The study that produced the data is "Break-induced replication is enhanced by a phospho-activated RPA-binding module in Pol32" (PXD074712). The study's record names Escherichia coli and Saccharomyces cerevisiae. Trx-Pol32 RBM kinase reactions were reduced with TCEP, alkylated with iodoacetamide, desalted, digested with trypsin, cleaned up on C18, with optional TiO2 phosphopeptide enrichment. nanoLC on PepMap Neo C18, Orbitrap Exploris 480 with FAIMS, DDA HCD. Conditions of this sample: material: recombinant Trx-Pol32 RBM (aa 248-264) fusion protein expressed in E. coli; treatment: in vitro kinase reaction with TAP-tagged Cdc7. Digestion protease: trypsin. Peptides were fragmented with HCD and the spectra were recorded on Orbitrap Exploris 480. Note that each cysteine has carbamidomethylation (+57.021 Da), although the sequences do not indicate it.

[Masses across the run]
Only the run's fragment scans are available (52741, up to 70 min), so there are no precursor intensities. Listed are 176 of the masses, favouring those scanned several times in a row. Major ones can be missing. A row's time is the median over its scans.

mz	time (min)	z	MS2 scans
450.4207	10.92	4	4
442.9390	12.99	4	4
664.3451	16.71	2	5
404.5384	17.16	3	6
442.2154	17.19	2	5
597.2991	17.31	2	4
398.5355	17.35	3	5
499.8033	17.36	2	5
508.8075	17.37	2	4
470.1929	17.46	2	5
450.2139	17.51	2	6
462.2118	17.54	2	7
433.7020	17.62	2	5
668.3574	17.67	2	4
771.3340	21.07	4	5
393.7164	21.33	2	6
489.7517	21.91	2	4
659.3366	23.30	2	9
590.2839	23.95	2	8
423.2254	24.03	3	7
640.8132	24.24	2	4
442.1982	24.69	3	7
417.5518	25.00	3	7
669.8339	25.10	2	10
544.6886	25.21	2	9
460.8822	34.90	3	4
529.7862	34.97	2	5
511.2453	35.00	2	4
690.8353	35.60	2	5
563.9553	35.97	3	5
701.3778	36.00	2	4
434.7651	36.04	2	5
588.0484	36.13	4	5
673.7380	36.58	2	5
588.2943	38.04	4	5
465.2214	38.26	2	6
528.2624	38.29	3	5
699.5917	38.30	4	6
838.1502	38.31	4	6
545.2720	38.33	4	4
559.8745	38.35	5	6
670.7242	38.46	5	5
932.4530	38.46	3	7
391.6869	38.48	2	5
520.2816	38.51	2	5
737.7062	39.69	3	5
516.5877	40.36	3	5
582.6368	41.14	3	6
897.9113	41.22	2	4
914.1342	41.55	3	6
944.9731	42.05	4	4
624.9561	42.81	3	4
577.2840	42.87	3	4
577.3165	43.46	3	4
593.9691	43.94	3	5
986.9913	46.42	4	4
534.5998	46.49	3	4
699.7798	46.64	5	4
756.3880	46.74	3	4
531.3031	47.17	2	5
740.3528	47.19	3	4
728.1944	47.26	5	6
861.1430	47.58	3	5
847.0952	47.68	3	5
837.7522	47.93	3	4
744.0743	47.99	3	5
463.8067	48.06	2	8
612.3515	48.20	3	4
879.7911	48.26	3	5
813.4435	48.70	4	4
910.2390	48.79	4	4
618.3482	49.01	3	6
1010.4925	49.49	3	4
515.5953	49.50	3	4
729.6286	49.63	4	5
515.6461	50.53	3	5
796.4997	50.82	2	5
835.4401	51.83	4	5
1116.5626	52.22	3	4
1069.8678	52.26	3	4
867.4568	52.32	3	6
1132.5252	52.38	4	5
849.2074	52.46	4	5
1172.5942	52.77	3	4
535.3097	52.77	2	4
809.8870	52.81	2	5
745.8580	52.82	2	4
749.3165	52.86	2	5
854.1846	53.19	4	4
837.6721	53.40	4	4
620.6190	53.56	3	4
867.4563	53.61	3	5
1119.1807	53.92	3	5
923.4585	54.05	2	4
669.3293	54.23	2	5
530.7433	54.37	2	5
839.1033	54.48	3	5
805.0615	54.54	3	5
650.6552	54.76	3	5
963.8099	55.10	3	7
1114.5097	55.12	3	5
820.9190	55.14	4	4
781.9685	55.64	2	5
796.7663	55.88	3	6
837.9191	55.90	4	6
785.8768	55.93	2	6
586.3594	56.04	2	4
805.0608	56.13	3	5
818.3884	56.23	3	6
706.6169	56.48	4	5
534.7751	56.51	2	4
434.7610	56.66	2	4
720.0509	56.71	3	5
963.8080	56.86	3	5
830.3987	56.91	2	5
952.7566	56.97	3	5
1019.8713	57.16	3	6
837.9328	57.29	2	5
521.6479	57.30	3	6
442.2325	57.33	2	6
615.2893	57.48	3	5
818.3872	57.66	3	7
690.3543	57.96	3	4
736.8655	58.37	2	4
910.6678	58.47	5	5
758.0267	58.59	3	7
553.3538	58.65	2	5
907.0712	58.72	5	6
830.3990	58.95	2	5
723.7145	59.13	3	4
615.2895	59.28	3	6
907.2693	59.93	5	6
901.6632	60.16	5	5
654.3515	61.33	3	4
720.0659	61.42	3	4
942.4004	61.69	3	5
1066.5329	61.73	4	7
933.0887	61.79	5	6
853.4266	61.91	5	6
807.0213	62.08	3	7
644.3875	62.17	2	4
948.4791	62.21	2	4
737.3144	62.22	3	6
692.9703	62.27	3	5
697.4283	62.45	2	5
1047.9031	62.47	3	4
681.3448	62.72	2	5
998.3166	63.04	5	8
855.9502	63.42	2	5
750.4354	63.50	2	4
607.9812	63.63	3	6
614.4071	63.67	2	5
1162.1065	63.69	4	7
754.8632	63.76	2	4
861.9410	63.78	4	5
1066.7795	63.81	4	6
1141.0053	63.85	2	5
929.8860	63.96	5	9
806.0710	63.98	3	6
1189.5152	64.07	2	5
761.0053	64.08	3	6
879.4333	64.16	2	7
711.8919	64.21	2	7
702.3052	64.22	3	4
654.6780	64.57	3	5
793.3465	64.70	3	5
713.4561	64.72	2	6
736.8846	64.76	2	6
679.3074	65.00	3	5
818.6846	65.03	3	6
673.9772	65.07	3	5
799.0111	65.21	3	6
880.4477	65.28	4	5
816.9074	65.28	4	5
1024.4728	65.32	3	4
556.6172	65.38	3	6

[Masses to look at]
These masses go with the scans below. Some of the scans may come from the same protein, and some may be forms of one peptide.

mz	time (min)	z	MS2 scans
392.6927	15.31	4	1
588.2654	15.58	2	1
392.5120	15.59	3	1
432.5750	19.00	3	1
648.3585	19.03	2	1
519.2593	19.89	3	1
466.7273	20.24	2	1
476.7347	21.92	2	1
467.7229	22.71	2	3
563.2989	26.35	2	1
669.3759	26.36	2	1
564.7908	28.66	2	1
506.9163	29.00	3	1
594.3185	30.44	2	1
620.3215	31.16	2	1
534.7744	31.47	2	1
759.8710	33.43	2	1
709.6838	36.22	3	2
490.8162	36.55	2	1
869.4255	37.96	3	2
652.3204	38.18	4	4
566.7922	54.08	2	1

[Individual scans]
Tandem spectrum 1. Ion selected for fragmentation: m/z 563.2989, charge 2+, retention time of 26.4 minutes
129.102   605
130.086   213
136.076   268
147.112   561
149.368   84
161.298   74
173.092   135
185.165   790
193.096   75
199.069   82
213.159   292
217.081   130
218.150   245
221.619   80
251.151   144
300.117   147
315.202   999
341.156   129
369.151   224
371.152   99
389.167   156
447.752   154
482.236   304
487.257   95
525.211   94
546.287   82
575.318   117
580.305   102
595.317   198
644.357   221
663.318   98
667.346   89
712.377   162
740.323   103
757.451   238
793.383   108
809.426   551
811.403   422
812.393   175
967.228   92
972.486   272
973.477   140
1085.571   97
Marked peaks: [(147.11, "y1+ +K"), (218.15, "y2+ +A"), (315.20, "y3+ +P"), (644.36, "y6+ +LTD"), (757.45, "y7+ +L"), (447.75, "y8++ +H"), (369.15, "b4+"), (482.24, "b5+ +L"), (595.32, "b6+ +L"), (811.40, "b8+ +TD"), (129.10, "y1-H2O+"), (130.09, "y1-NH3+"), (793.38, "b8-H2O+"), (341.16, "a4+"), (217.08, "int TD"), (251.15, "int HL")]
Matches:
1) GSSHLLTDPAK (prob. 99%)
From: Quinone-dependent D-lactate dehydrogenase (dld, P06149)

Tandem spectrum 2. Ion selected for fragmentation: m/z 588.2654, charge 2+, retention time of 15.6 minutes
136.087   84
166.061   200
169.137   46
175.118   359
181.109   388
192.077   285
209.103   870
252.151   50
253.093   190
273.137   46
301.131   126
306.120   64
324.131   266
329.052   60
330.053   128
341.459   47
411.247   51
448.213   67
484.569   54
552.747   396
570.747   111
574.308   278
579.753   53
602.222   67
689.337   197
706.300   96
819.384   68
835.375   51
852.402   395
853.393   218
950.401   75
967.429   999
Marked peaks: [(175.12, "y1+ +R"), (411.25, "y3+ +VH"), (574.31, "y4+ +Y"), (689.34, "y5+ +D"), (852.40, "y6+ +Y"), (967.43, "y7+ +D"), (552.75, "y8++ +H"), (209.10, "b2+ +AH"), (324.13, "b3+ +D"), (602.22, "b5+ +YD"), (835.38, "y6-NH3+"), (950.40, "y7-NH3+"), (306.12, "b3-H2O+"), (181.11, "a2+"), (579.75, "parent-NH3++"), (253.09, "int HD")]
Matches:
1) AHDYDYVHR (prob. 99%)
From: Quinone-dependent D-lactate dehydrogenase (dld, P06149)

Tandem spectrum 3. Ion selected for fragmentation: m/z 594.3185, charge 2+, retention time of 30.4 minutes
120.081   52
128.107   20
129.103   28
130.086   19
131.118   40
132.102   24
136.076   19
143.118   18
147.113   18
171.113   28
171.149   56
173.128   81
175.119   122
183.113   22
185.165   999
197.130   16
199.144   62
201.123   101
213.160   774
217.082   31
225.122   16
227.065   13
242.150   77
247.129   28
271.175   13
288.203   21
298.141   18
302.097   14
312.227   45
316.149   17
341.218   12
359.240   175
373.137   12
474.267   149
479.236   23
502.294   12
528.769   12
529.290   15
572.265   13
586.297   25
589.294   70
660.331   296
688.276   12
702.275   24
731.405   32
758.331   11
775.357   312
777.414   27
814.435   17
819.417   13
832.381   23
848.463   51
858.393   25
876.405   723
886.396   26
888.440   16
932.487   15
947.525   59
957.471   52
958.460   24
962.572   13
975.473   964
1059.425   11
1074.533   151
Marked peaks: [(175.12, "y1+ +R"), (288.20, "y2+ +L"), (359.24, "y3+ +A"), (474.27, "y4+ +D"), (589.29, "y5+ +D"), (660.33, "y6+ +A"), (775.36, "y7+ +D"), (876.41, "y8+ +T"), (975.47, "y9+ +V"), (1074.53, "y10+ +V"), (213.16, "b2+ +IV"), (312.23, "b3+ +V"), (271.18, "y2-NH3+"), (572.27, "y5-NH3+"), (758.33, "y7-NH3+"), (858.39, "y8-H2O+"), (957.47, "y9-H2O+"), (479.24, "y9-H2O++"), (528.77, "y10-H2O++"), (185.17, "a2+"), (171.15, "int VV-CO"), (173.13, "int VT-CO"), (183.11, "int VT-H2O"), (199.14, "int VV"), (201.12, "int VT"), (217.08, "int TD"), (298.14, "int VTD-H2O"), (302.10, "int DAD"), (316.15, "int VTD"), (373.14, "int ADDA")]
Matches:
1) IVVTDADDALR (prob. 99%)
From: UPF0194 membrane protein YbhG (ybhG, Q8X7Y9)

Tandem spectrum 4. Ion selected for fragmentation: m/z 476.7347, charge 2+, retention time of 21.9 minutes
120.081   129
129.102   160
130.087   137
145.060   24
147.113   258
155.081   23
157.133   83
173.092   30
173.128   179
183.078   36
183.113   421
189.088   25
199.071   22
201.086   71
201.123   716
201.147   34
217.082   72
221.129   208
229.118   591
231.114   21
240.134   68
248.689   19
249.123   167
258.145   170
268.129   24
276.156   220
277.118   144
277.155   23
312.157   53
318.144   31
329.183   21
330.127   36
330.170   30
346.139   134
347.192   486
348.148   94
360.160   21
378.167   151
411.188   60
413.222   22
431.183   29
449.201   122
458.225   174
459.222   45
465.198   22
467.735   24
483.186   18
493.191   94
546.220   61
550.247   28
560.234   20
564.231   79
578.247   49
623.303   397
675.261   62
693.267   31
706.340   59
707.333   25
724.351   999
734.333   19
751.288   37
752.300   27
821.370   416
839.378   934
Marked peaks: [(147.11, "y1+ +K"), (276.16, "y2+ +E"), (347.19, "y3+ +A"), (623.30, "y5+ +FE"), (312.16, "y5++"), (724.35, "y6+ +T"), (839.38, "y7+ +D"), (229.12, "b2+ +LD"), (129.10, "y1-H2O+"), (130.09, "y1-NH3+"), (258.15, "y2-H2O+"), (329.18, "y3-H2O+"), (458.23, "y4-H2O+"), (706.34, "y6-H2O+"), (821.37, "y7-H2O+"), (411.19, "y7-H2O++"), (459.22, "b4-H2O+"), (201.12, "a2+"), (173.09, "int EA-CO"), (183.08, "int EA-H2O"), (189.09, "int DT-CO"), (199.07, "int DT-H2O"), (201.09, "int EA"), (217.08, "int DT"), (221.13, "int TF-CO"), (231.11, "int TF-H2O"), (249.12, "int TF"), (277.12, "int FE"), (330.13, "int EAE"), (378.17, "int TFE"), (449.20, "int TFEA"), (493.19, "int DTFE"), (120.08, "imm F")]
Matches:
1) LDTFEAEK (prob. 99%)
From: Quinone-dependent D-lactate dehydrogenase (dld, P06149)

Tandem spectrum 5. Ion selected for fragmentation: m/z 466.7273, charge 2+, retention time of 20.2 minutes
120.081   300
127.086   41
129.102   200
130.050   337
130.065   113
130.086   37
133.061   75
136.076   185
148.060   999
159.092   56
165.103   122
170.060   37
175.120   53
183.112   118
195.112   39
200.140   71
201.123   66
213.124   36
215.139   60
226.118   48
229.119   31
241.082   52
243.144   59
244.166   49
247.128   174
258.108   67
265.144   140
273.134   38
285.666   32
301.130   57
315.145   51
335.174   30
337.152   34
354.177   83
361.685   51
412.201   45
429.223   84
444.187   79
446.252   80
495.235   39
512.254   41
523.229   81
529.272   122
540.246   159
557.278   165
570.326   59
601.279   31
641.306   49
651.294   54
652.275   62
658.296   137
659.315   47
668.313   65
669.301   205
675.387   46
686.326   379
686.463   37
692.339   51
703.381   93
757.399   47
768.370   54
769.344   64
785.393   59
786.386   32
Marked peaks: [(148.06, "y1+ +E"), (247.13, "y2+ +V"), (243.14, "b2+ +KN"), (429.22, "b3+ +W"), (557.28, "b4+ +Q"), (686.33, "b5+ +E"), (785.39, "b6+ +V"), (130.05, "y1-H2O+"), (229.12, "y2-H2O+"), (226.12, "b2-NH3+"), (412.20, "b3-NH3+"), (668.31, "b5-H2O+"), (669.30, "b5-NH3+"), (768.37, "b6-NH3+"), (757.40, "a6+"), (258.11, "int QE"), (273.13, "int NW-CO"), (301.13, "int NW"), (315.15, "int WQ"), (444.19, "int WQE"), (159.09, "imm W")]
Matches:
1) KNWQEVE (prob. 98%)
From: Quinone-dependent D-lactate dehydrogenase (dld, P06149)

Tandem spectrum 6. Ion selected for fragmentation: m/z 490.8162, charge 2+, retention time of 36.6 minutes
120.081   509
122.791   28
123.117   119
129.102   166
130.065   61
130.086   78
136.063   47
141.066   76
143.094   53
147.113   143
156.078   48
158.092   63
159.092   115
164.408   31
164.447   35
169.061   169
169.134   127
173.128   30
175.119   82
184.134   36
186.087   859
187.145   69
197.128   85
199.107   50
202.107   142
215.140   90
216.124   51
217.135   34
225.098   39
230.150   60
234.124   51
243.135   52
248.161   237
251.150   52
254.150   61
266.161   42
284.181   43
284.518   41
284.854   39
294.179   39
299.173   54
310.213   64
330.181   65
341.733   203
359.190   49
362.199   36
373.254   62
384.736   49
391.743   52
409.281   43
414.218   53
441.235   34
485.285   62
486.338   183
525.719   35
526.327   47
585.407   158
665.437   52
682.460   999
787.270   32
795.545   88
Marked peaks: [(175.12, "y1+ +R"), (373.25, "y3+ +VV"), (486.34, "y4+ +L"), (585.41, "y5+ +V"), (682.46, "y6+ +P"), (341.73, "y6++"), (795.55, "y7+ +L"), (186.09, "b2+ +AN"), (299.17, "b3+ +L"), (665.44, "y6-NH3+"), (169.06, "b2-NH3+"), (158.09, "a2+"), (169.13, "int PV-CO"), (197.13, "int PV"), (310.21, "int LPV"), (409.28, "int PVLV")]
Matches:
1) ANLPVLVVR (prob. 99%)
From: Universal stress protein UP12 (uspG, P39177)

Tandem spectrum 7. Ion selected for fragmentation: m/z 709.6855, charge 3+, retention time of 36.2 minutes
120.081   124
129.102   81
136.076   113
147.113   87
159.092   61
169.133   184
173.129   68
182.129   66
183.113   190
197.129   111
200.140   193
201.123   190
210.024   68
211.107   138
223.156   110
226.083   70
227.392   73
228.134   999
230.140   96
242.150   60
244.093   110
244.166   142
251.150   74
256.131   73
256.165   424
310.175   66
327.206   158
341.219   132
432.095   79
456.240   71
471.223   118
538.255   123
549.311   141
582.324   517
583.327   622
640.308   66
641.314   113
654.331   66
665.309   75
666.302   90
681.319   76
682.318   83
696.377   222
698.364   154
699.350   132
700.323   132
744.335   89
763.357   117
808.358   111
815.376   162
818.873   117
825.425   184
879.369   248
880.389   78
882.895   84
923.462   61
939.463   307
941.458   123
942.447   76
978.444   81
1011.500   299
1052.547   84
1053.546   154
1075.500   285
Marked peaks: [(879.37, "y7+"), (978.44, "y8+ +V"), (1075.50, "y9+ +P"), (538.26, "y9++"), (251.15, "b2+ +HI"), (549.31, "b5+ +LAN"), (696.38, "b6+ +F"), (825.43, "b7+ +E"), (939.46, "b8+ +N"), (1052.55, "b9+ +L"), (744.34, "y6-CH4SO+"), (815.38, "y7-CH4SO+"), (1011.50, "y9-CH4SO+"), (223.16, "a2+"), (228.13, "int VAG"), (120.08, "imm F"), (136.08, "imm Y")]
Matches:
1) HILANFENLPVAGEYM(ox)HR (prob. 90%)
From: Quinone-dependent D-lactate dehydrogenase (dld, P06149)

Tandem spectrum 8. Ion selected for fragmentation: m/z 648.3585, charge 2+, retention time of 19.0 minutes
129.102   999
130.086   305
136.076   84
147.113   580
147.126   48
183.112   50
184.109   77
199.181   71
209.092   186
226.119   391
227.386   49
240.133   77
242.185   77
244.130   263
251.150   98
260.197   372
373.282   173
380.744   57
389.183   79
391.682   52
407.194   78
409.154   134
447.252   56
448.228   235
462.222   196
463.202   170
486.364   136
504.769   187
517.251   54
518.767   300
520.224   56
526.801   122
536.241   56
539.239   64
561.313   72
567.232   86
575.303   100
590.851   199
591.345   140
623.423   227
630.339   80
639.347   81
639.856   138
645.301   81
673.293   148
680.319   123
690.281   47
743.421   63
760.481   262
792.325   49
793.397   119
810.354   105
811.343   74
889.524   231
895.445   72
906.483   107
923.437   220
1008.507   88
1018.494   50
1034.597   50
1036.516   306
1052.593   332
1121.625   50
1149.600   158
Marked peaks: [(147.11, "y1+ +K"), (260.20, "y2+ +L"), (373.28, "y3+ +L"), (486.36, "y4+ +L"), (623.42, "y5+ +H"), (760.48, "y6+ +H"), (380.74, "y6++"), (889.52, "y7+ +E"), (1052.59, "y8+ +Y"), (526.80, "y8++"), (590.85, "y9++ +K"), (244.13, "b2+ +DK"), (407.19, "b3+ +Y"), (536.24, "b4+ +E"), (673.29, "b5+ +H"), (810.35, "b6+ +H"), (923.44, "b7+ +L"), (462.22, "b7++"), (1036.52, "b8+ +L"), (518.77, "b8++"), (1149.60, "b9+ +L"), (575.30, "b9++"), (129.10, "y1-H2O+"), (130.09, "y1-NH3+"), (242.19, "y2-H2O+"), (226.12, "b2-H2O+"), (389.18, "b3-H2O+"), (645.30, "a5+"), (895.45, "a7+"), (639.35, "parent-H2O++"), (251.15, "int HL"), (517.25, "int EHHL"), (567.23, "int YEHH"), (136.08, "imm Y")]
Matches:
1) DKYEHHLLLK (prob. 99%)
From: Quinone-dependent D-lactate dehydrogenase (dld, P06149)

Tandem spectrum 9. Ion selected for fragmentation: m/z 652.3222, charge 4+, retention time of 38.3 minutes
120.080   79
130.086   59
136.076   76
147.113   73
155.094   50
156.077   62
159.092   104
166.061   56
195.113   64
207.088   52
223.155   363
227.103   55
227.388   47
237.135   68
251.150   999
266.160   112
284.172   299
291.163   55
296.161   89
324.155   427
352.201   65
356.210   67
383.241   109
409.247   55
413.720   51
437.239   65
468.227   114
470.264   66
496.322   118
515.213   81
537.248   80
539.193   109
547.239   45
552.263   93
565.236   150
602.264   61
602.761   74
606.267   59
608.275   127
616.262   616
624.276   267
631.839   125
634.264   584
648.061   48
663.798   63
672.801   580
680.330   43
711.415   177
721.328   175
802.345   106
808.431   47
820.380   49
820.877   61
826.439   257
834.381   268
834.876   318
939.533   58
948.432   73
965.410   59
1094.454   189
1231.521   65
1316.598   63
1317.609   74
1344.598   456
Marked peaks: [(147.11, "y1+ +K"), (284.17, "y2+ +H"), (383.24, "y3+ +V"), (496.32, "y4+ +L"), (711.42, "y6+ +SQ"), (356.21, "y6++"), (826.44, "y7+ +D"), (413.72, "y7++"), (939.53, "y8+ +I"), (470.26, "y8++"), (631.84, "y11++ +PPE"), (616.26, "b5+"), (802.35, "b6+ +W"), (965.41, "b7+ +Y"), (1094.45, "b8+ +E"), (1231.52, "b9+ +H"), (1344.60, "b10+ +L"), (672.80, "b10++"), (721.33, "b11++ +P"), (834.38, "b13++ +PE"), (948.43, "b15++ +ID"), (130.09, "y1-NH3+"), (266.16, "y2-H2O+"), (808.43, "y7-H2O+"), (663.80, "b10-H2O++"), (1316.60, "a10+"), (648.06, "parent-NH3++++"), (195.11, "int PP"), (223.16, "int HL-CO"), (227.10, "int PE"), (237.14, "int VH"), (251.15, "int HL"), (324.16, "int PPE"), (437.24, "int LPPE"), (552.26, "int PPEID"), (136.08, "imm Y"), (159.09, "imm W"), (834.88, "b13++ M+1"), (1317.61, "a10+ M+1")]
Matches:
1) RNDTEWYEHLPPEIDSQLVHK (prob. 99%)
From: Quinone-dependent D-lactate dehydrogenase (dld, P06149)

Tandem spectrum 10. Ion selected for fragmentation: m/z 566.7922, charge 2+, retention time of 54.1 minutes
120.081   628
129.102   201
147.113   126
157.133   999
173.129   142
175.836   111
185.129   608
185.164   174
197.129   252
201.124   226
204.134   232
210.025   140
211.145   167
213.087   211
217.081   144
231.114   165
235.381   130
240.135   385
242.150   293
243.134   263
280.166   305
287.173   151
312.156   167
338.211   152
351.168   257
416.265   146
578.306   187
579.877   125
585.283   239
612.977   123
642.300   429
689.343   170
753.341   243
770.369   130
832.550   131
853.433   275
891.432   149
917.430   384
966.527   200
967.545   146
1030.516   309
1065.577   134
Marked peaks: nothing assigned
Matches: not identified

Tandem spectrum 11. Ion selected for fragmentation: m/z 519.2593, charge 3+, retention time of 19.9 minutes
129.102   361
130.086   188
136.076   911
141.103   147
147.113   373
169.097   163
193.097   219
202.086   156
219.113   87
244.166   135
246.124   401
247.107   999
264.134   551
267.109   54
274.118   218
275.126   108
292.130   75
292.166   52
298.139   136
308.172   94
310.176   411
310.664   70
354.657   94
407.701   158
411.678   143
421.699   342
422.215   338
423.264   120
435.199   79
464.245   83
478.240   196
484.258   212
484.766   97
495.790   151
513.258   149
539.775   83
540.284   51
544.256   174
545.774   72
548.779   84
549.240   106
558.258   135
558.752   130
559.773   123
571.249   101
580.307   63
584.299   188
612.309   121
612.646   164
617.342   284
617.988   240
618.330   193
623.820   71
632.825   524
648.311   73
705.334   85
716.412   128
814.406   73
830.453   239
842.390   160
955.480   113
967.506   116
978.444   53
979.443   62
Marked peaks: [(147.11, "y1+ +K"), (310.18, "y2+ +Y"), (423.26, "y3+ +L"), (617.34, "y5+ +GH"), (716.41, "y6+ +V"), (830.45, "y7+ +N"), (967.51, "y8+ +H"), (484.26, "y8++"), (548.78, "y9++ +E"), (584.30, "y10++ +A"), (632.83, "y11++ +P"), (292.13, "b2+ +QY"), (705.33, "b12++"), (129.10, "y1-H2O+"), (130.09, "y1-NH3+"), (292.17, "y2-H2O+"), (539.78, "y9-H2O++"), (623.82, "y11-H2O++"), (274.12, "b2-H2O+"), (571.25, "b5-H2O+"), (354.66, "b6-H2O++"), (411.68, "b7-H2O++"), (978.44, "b9-H2O+"), (558.26, "b10-H2O++"), (558.75, "b10-NH3++"), (264.13, "a2+"), (513.26, "parent-H2O+++"), (141.10, "int PA-CO"), (169.10, "int PA"), (267.11, "int EH"), (298.14, "int PAE"), (308.17, "int GHL"), (435.20, "int PAEH"), (549.24, "int PAEHN"), (648.31, "int PAEHNV"), (136.08, "imm Y"), (979.44, "b9-H2O+ M+1")]
Matches:
1) QYPAEHNVGHLYK (prob. 99%)
From: Quinone-dependent D-lactate dehydrogenase (dld, P06149)

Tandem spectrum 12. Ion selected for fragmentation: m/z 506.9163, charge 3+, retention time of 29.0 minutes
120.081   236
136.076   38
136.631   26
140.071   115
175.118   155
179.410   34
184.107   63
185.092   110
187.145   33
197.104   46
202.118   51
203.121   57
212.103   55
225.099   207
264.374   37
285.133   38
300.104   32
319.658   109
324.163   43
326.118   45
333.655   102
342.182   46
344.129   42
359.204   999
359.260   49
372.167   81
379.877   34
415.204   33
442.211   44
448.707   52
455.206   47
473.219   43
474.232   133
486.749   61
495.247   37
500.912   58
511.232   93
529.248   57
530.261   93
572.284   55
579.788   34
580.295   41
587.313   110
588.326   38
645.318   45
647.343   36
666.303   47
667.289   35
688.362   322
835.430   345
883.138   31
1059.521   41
Marked peaks: [(175.12, "y1+ +R"), (359.20, "y3+ +PS"), (474.23, "y4+ +D"), (587.31, "y5+ +I"), (688.36, "y6+ +T"), (835.43, "y7+ +F"), (486.75, "y8++ +H"), (1059.52, "y9+ +S"), (530.26, "y9++"), (645.32, "y11++ +MV"), (212.10, "b2-H2O+"), (344.13, "b3-NH3+"), (442.21, "b4-H2O+"), (529.25, "b5-H2O+"), (666.30, "b6-H2O+"), (667.29, "b6-NH3+"), (333.66, "b6-H2O++"), (202.12, "a2+"), (500.91, "parent-H2O+++"), (185.09, "int PS"), (197.10, "int SH-CO"), (225.10, "int SH"), (285.13, "int HF"), (372.17, "int SHF"), (455.21, "int MVSH"), (120.08, "imm F")]
Matches:
1) QTMVSHFTIDPSR (prob. 99%)
From: Universal stress protein UP12 (uspG, P39177)

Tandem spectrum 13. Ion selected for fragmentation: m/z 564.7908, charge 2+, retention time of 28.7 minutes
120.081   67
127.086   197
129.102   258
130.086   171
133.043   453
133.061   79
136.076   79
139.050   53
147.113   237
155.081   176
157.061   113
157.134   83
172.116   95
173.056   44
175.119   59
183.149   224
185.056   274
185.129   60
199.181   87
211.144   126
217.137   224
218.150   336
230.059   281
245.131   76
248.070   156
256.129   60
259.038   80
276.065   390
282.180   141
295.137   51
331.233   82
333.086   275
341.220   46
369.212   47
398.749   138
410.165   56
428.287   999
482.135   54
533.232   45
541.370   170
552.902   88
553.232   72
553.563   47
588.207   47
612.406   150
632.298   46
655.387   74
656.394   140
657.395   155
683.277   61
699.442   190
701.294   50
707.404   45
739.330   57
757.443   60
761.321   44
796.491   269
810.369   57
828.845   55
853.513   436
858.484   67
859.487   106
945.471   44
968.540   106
Marked peaks: [(147.11, "y1+ +K"), (218.15, "y2+ +A"), (331.23, "y3+ +L"), (428.29, "y4+ +P"), (541.37, "y5+ +L"), (612.41, "y6+ +A"), (699.44, "y7+ +S"), (796.49, "y8+ +P"), (398.75, "y8++"), (853.51, "y9+ +G"), (968.54, "y10+ +D"), (276.07, "b2+ +CD"), (333.09, "b3+ +G"), (588.21, "b6+ +PSA"), (701.29, "b7+ +L"), (129.10, "y1-H2O+"), (130.09, "y1-NH3+"), (341.22, "y7-H2O++"), (683.28, "b7-H2O+"), (133.04, "a1+"), (248.07, "a2+"), (127.09, "int GP-CO"), (155.08, "int GP"), (157.13, "int AL-CO"), (173.06, "int DG"), (183.15, "int LP-CO"), (185.13, "int AL"), (211.14, "int LP"), (256.13, "int PSA"), (282.18, "int ALP"), (369.21, "int PSAL")]
Matches:
1) CDGPSALPLAK (prob. 99%)
From: 2-dehydro-3-deoxyphosphooctonate aldolase (kdsA, Q8XDE7)

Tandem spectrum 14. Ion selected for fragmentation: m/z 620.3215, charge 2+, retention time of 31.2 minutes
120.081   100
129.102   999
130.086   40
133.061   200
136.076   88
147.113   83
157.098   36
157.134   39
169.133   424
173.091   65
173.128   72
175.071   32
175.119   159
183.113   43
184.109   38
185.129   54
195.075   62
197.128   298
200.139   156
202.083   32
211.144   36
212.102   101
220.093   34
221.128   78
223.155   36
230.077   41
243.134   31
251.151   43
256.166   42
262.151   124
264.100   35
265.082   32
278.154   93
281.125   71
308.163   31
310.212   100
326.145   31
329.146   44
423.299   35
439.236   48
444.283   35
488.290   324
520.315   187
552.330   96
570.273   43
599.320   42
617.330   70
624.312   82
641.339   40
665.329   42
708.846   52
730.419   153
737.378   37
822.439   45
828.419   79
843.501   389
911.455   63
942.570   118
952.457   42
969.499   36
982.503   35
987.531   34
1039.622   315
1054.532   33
Marked peaks: [(133.06, "y1+ +N"), (220.09, "y2+ +S"), (828.42, "y8+"), (212.10, "b2+ +NP"), (202.08, "y2-H2O+"), (195.08, "b2-NH3+"), (281.13, "b3-H2O+"), (184.11, "a2+")]
Matches:
1) NPSISTHLLGSN (prob. 35%)
From: Universal stress protein UP12 (uspG, P39177), if the peptide is right

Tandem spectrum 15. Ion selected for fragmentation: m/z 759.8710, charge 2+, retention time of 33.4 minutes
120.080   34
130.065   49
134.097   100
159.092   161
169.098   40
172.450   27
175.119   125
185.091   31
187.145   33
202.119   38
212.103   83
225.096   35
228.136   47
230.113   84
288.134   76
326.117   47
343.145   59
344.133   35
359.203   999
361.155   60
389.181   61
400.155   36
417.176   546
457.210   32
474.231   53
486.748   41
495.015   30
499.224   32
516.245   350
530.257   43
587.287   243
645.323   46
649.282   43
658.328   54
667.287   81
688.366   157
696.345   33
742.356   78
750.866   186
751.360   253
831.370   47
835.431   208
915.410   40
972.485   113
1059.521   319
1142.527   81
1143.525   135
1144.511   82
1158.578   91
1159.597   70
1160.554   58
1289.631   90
Same neutral mass as scan 12, in a different charge state, but 4 min later. Shared peaks include scan 12's y3+, y4+, y6+, y7+, y8++, y9+, y9++ and y11++.
Marked peaks: [(175.12, "y1+ +R"), (359.20, "y3+ +PS"), (474.23, "y4+ +D"), (688.37, "y6+ +TI"), (835.43, "y7+ +F"), (972.49, "y8+ +H"), (486.75, "y8++"), (1059.52, "y9+ +S"), (530.26, "y9++"), (1158.58, "y10+ +V"), (1289.63, "y11+ +M"), (645.32, "y11++"), (230.11, "b2+ +QT"), (361.16, "b3+ +M"), (831.37, "b7+"), (1160.55, "b10+ +TID"), (457.21, "y4-NH3+"), (212.10, "b2-H2O+"), (343.15, "b3-H2O+"), (344.13, "b3-NH3+"), (667.29, "b6-NH3+"), (915.41, "b8-NH3+"), (1142.53, "b10-H2O+"), (1143.53, "b10-NH3+"), (202.12, "a2+"), (750.87, "parent-H2O++"), (751.36, "parent-NH3++"), (185.09, "int PS"), (225.10, "int SH"), (120.08, "imm F")]
Matches:
1) QTMVSHFTIDPSR (prob. 99%)
From: Universal stress protein UP12 (uspG, P39177)

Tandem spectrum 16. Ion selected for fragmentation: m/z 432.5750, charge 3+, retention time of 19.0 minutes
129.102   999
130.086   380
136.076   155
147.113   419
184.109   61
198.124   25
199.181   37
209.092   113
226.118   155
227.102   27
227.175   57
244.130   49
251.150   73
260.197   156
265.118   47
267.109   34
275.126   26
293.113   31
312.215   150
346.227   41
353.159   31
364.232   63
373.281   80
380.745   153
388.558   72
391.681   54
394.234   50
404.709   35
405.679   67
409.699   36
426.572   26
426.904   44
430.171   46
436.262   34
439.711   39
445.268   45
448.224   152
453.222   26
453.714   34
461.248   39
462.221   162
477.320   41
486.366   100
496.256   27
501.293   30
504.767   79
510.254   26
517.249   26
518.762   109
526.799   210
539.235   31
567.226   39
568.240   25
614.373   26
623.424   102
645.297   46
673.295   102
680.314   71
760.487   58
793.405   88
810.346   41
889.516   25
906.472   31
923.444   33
Same neutral mass as scan 8, at another charge and at about the same time. Recurring here: that scan's y2+, y3+, y4+, y5+, y6+, y6++, y7+ and y8++.
Marked peaks: [(147.11, "y1+ +K"), (260.20, "y2+ +L"), (373.28, "y3+ +L"), (486.37, "y4+ +L"), (623.42, "y5+ +H"), (312.22, "y5++"), (760.49, "y6+ +H"), (380.75, "y6++"), (889.52, "y7+ +E"), (445.27, "y7++"), (526.80, "y8++ +Y"), (394.23, "y9+++ +K"), (244.13, "b2+ +DK"), (673.30, "b5+ +YEH"), (810.35, "b6+ +H"), (405.68, "b6++"), (923.44, "b7+ +L"), (462.22, "b7++"), (518.76, "b8++ +L"), (129.10, "y1-H2O+"), (130.09, "y1-NH3+"), (436.26, "y7-H2O++"), (226.12, "b2-H2O+"), (227.10, "b2-NH3+"), (453.22, "b7-H2O++"), (453.71, "b7-NH3++"), (510.25, "b8-NH3++"), (645.30, "a5+"), (426.57, "parent-H2O+++"), (426.90, "parent-NH3+++"), (199.18, "int LL-CO"), (227.18, "int LL"), (251.15, "int HL"), (265.12, "int YE-CO"), (267.11, "int EH"), (275.13, "int HH"), (293.11, "int YE"), (364.23, "int HLL"), (430.17, "int YEH"), (477.32, "int HLLL"), (501.29, "int HHLL"), (517.25, "int EHHL"), (136.08, "imm Y")]
Matches:
1) DKYEHHLLLK (prob. 99%)
From: Quinone-dependent D-lactate dehydrogenase (dld, P06149)

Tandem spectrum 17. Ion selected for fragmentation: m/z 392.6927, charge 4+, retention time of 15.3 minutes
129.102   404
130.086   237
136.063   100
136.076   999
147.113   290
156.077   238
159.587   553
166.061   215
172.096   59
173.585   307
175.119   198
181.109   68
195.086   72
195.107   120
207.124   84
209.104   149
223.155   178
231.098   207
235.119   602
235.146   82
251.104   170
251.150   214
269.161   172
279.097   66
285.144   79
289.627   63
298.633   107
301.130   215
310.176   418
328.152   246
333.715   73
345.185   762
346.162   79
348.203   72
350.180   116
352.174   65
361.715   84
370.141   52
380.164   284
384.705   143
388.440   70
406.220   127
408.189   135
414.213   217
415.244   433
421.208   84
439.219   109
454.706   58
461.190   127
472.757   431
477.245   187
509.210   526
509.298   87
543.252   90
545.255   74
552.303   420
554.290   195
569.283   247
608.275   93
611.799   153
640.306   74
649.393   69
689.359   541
Marked peaks: [(175.12, "y1+ +R"), (333.72, "y5++"), (415.24, "y6++ +Y"), (472.76, "y7++ +D"), (554.29, "y8++ +Y"), (611.80, "y9++ +D"), (209.10, "b2+ +HA"), (346.16, "b3+ +H"), (173.59, "b3++"), (461.19, "b4+ +D"), (231.10, "b4++"), (370.14, "b6++ +YD"), (380.16, "b9+++ +YVH"), (649.39, "y5-NH3+"), (328.15, "b3-H2O+"), (181.11, "a2+"), (388.44, "parent-NH3++++"), (136.08, "imm Y")]
Matches:
1) HAHDYDYVHRVR (prob. 99%)
From: Quinone-dependent D-lactate dehydrogenase (dld, P06149)

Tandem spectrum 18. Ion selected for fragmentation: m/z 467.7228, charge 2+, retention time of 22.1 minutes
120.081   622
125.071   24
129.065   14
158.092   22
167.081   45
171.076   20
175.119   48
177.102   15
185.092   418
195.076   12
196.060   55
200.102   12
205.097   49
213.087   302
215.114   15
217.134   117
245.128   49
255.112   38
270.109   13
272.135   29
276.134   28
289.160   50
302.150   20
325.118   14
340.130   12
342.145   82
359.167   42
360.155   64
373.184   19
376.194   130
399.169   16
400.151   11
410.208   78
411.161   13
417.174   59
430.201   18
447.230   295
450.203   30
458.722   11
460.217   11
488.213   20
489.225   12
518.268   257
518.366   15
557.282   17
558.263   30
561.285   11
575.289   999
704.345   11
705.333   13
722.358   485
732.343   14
Marked peaks: [(175.12, "y1+ +R"), (289.16, "y3+ +GG"), (376.19, "y4+ +S"), (447.23, "y5+ +A"), (518.27, "y6+ +A"), (575.29, "y7+ +G"), (722.36, "y8+ +F"), (410.21, "y9++ +P"), (213.09, "b2+ +DP"), (360.16, "b3+ +F"), (417.17, "b4+ +G"), (488.21, "b5+ +A"), (158.09, "y1-NH3+"), (215.11, "y2-NH3+"), (272.14, "y3-NH3+"), (359.17, "y4-NH3+"), (430.20, "y5-NH3+"), (557.28, "y7-H2O+"), (558.26, "y7-NH3+"), (704.35, "y8-H2O+"), (705.33, "y8-NH3+"), (195.08, "b2-H2O+"), (342.15, "b3-H2O+"), (399.17, "b4-H2O+"), (185.09, "a2+"), (460.22, "a5+"), (129.07, "int GA"), (177.10, "int FG-CO"), (200.10, "int GAA"), (205.10, "int FG"), (217.13, "int PF-CO"), (245.13, "int PF"), (276.13, "int FGA"), (302.15, "int PFG"), (373.18, "int PFGA"), (120.08, "imm F")]
Matches:
1) DPFGAASGGR (prob. 99%)
From: 2-dehydro-3-deoxyphosphooctonate aldolase (kdsA, Q8XDE7)

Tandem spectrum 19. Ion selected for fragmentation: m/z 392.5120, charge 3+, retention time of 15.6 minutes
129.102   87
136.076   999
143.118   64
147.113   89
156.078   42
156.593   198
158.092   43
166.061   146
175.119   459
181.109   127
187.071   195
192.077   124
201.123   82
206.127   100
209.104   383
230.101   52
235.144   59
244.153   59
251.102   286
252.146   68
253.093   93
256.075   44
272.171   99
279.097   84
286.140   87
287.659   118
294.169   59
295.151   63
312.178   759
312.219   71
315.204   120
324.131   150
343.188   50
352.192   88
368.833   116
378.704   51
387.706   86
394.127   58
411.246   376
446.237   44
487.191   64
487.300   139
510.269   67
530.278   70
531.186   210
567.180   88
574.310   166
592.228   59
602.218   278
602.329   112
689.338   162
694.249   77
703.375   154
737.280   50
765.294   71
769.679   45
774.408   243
Same neutral mass as scan 2, at another charge and at about the same time. Shared peaks include scan 2's b2+, b3+, b5+, y1+, y3+, y4+ and y5+.
Marked peaks: [(175.12, "y1+ +R"), (312.18, "y2+ +H"), (156.59, "y2++"), (411.25, "y3+ +V"), (206.13, "y3++"), (574.31, "y4+ +Y"), (287.66, "y4++"), (689.34, "y5+ +D"), (368.83, "y8+++ +HDY"), (209.10, "b2+ +AH"), (324.13, "b3+ +D"), (487.19, "b4+ +Y"), (602.22, "b5+ +D"), (158.09, "y1-NH3+"), (294.17, "y2-H2O+"), (295.15, "y2-NH3+"), (181.11, "a2+"), (251.10, "int DY-CO"), (253.09, "int HD"), (279.10, "int DY"), (394.13, "int DYD"), (531.19, "int HDYD"), (136.08, "imm Y")]
Matches:
1) AHDYDYVHR (prob. 99%)
From: Quinone-dependent D-lactate dehydrogenase (dld, P06149)

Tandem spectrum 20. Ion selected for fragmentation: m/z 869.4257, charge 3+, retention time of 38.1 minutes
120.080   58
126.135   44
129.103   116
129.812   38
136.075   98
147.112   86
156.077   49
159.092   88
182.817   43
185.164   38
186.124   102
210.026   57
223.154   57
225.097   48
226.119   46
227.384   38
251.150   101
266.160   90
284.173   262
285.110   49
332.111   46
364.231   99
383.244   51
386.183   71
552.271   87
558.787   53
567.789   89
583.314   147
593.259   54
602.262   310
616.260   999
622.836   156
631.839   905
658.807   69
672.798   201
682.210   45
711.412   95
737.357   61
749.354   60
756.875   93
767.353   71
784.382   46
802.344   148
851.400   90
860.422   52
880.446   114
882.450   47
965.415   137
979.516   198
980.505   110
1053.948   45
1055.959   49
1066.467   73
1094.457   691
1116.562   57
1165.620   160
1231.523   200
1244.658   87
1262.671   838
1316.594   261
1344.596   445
The same neutral mass as scan 9, in a different charge state and at about the same time. Recurring here: that scan's b9+, b10+, b10++, y1+, y2+, y3+, y6+ and y11++.
Marked peaks: [(147.11, "y1+ +K"), (284.17, "y2+ +H"), (383.24, "y3+ +V"), (711.41, "y6+ +SQL"), (1165.62, "y10+"), (583.31, "y10++"), (1262.67, "y11+ +P"), (631.84, "y11++"), (386.18, "b3+ +RND"), (616.26, "b5+ +TE"), (802.34, "b6+ +W"), (965.42, "b7+ +Y"), (1094.46, "b8+ +E"), (1231.52, "b9+ +H"), (1344.60, "b10+ +L"), (672.80, "b10++"), (1055.96, "b17++"), (129.10, "y1-H2O+"), (266.16, "y2-H2O+"), (1244.66, "y11-H2O+"), (622.84, "y11-H2O++"), (1316.59, "a10+"), (223.15, "int HL-CO"), (251.15, "int HL"), (136.08, "imm Y"), (159.09, "imm W")]
Matches:
1) RNDTEWYEHLPPEIDSQLVHK (prob. 99%)
From: Quinone-dependent D-lactate dehydrogenase (dld, P06149)

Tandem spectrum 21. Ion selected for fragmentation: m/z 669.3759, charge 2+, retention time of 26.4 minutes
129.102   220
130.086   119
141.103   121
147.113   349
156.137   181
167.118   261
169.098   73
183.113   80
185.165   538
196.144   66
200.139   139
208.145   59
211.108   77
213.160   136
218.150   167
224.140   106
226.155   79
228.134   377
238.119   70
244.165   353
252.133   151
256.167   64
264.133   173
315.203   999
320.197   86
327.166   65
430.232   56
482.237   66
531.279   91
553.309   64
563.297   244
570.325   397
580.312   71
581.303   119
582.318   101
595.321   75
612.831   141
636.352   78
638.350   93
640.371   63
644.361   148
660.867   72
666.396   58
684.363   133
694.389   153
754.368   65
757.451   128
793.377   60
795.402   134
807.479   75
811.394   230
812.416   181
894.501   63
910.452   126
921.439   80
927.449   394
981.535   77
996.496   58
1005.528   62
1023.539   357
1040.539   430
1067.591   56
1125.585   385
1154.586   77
Relative to scan 1, the neutral mass is about 212.15 Da heavier. Recurring here: scan 1's y1+, y2+, y3+, y6+ and y7+. Shifted by that mass: that scan's b4+ to 581.30 (b6+ here), b5+ to 694.39 (b7+ here), b8+ to 1023.54 (b10+ here).
Marked peaks: [(147.11, "y1+ +K"), (218.15, "y2+ +A"), (315.20, "y3+ +P"), (430.23, "y4+ +D"), (531.28, "y5+ +T"), (644.36, "y6+ +L"), (757.45, "y7+ +L"), (894.50, "y8+ +H"), (981.54, "y9+ +S"), (1125.59, "y11+ +GS"), (563.30, "y11++"), (612.83, "y12++ +V"), (213.16, "b2+ +LV"), (581.30, "b6+"), (694.39, "b7+ +L"), (1023.54, "b10+ +LTD"), (129.10, "y1-H2O+"), (130.09, "y1-NH3+"), (200.14, "y2-H2O+"), (1005.53, "b10-H2O+"), (185.17, "a2+"), (553.31, "a6+"), (666.40, "a7+"), (660.87, "parent-NH3++"), (141.10, "int PA-CO"), (169.10, "int PA")]
Matches:
1) LVGSSHLLTDPAK (prob. 99%)
From: Quinone-dependent D-lactate dehydrogenase (dld, P06149)

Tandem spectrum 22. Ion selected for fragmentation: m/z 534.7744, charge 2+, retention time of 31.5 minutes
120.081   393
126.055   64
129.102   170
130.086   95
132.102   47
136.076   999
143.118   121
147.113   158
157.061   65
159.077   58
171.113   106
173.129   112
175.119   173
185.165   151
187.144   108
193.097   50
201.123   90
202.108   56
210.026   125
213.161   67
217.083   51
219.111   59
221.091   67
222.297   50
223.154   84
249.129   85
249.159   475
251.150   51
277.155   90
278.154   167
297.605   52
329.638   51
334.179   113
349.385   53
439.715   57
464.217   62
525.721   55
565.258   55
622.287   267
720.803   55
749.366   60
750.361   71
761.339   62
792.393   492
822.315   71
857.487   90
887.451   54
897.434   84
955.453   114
Marked peaks: [(147.11, "y1+ +K"), (278.15, "y2+ +M"), (464.22, "y4+ +AD"), (622.29, "y6+ +GT"), (792.39, "y8+ +GL"), (955.45, "y9+ +Y"), (277.16, "b2+ +LY"), (334.18, "b3+ +G"), (129.10, "y1-H2O+"), (130.09, "y1-NH3+"), (249.16, "a2+"), (143.12, "int GL-CO"), (159.08, "int GT"), (171.11, "int GL"), (193.10, "int YG-CO"), (221.09, "int YG"), (136.08, "imm Y")]
Matches:
1) LYGLGTADMK (prob. 99%)
From: Acetylornithine deacetylase (argE, Q8X742)

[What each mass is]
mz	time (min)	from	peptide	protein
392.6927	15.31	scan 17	HAHDYDYVHRVR	dld
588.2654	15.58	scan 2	AHDYDYVHR	dld
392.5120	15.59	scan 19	AHDYDYVHR	dld
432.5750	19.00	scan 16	DKYEHHLLLK	dld
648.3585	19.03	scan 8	DKYEHHLLLK	dld
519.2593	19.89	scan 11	QYPAEHNVGHLYK	dld
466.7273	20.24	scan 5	KNWQEVE	dld
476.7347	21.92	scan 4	LDTFEAEK	dld
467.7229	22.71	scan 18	DPFGAASGGR	kdsA
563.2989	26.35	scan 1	GSSHLLTDPAK	dld
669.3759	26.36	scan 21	LVGSSHLLTDPAK	dld
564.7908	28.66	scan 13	CDGPSALPLAK	kdsA
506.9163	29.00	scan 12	QTMVSHFTIDPSR	uspG
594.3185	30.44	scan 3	IVVTDADDALR	ybhG
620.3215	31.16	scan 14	NPSISTHLLGSN (only a guess)	uspG, if the peptide is right
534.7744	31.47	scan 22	LYGLGTADMK	argE
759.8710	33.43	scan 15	QTMVSHFTIDPSR	uspG
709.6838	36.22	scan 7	HILANFENLPVAGEYM(ox)HR	dld
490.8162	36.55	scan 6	ANLPVLVVR	uspG
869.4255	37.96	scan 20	RNDTEWYEHLPPEIDSQLVHK	dld
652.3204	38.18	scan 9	RNDTEWYEHLPPEIDSQLVHK	dld
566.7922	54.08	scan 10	unassigned	-

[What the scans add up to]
- Scans 1, 2, 4, 5, 7, 8, 9, 11, 16, 17, 19, 20 and 21: 10 peptides of Quinone-dependent D-lactate dehydrogenase (dld, P06149). These scans cover residues 19-31, 222-233, 267-274, 295-312, 386-395, 464-484, 524-536 and 565-571 of its 571 residues.
- Scans 6, 12 and 15: 2 peptides of Universal stress protein UP12 (uspG, P39177). These scans cover residues 71-83 and 134-142 of its 142 residues. Scan 14 may belong here too.
- Scans 13 and 18: 2 peptides of 2-dehydro-3-deoxyphosphooctonate aldolase (kdsA, Q8XDE7). These scans cover residues 208-217 and 249-259 of its 284 residues.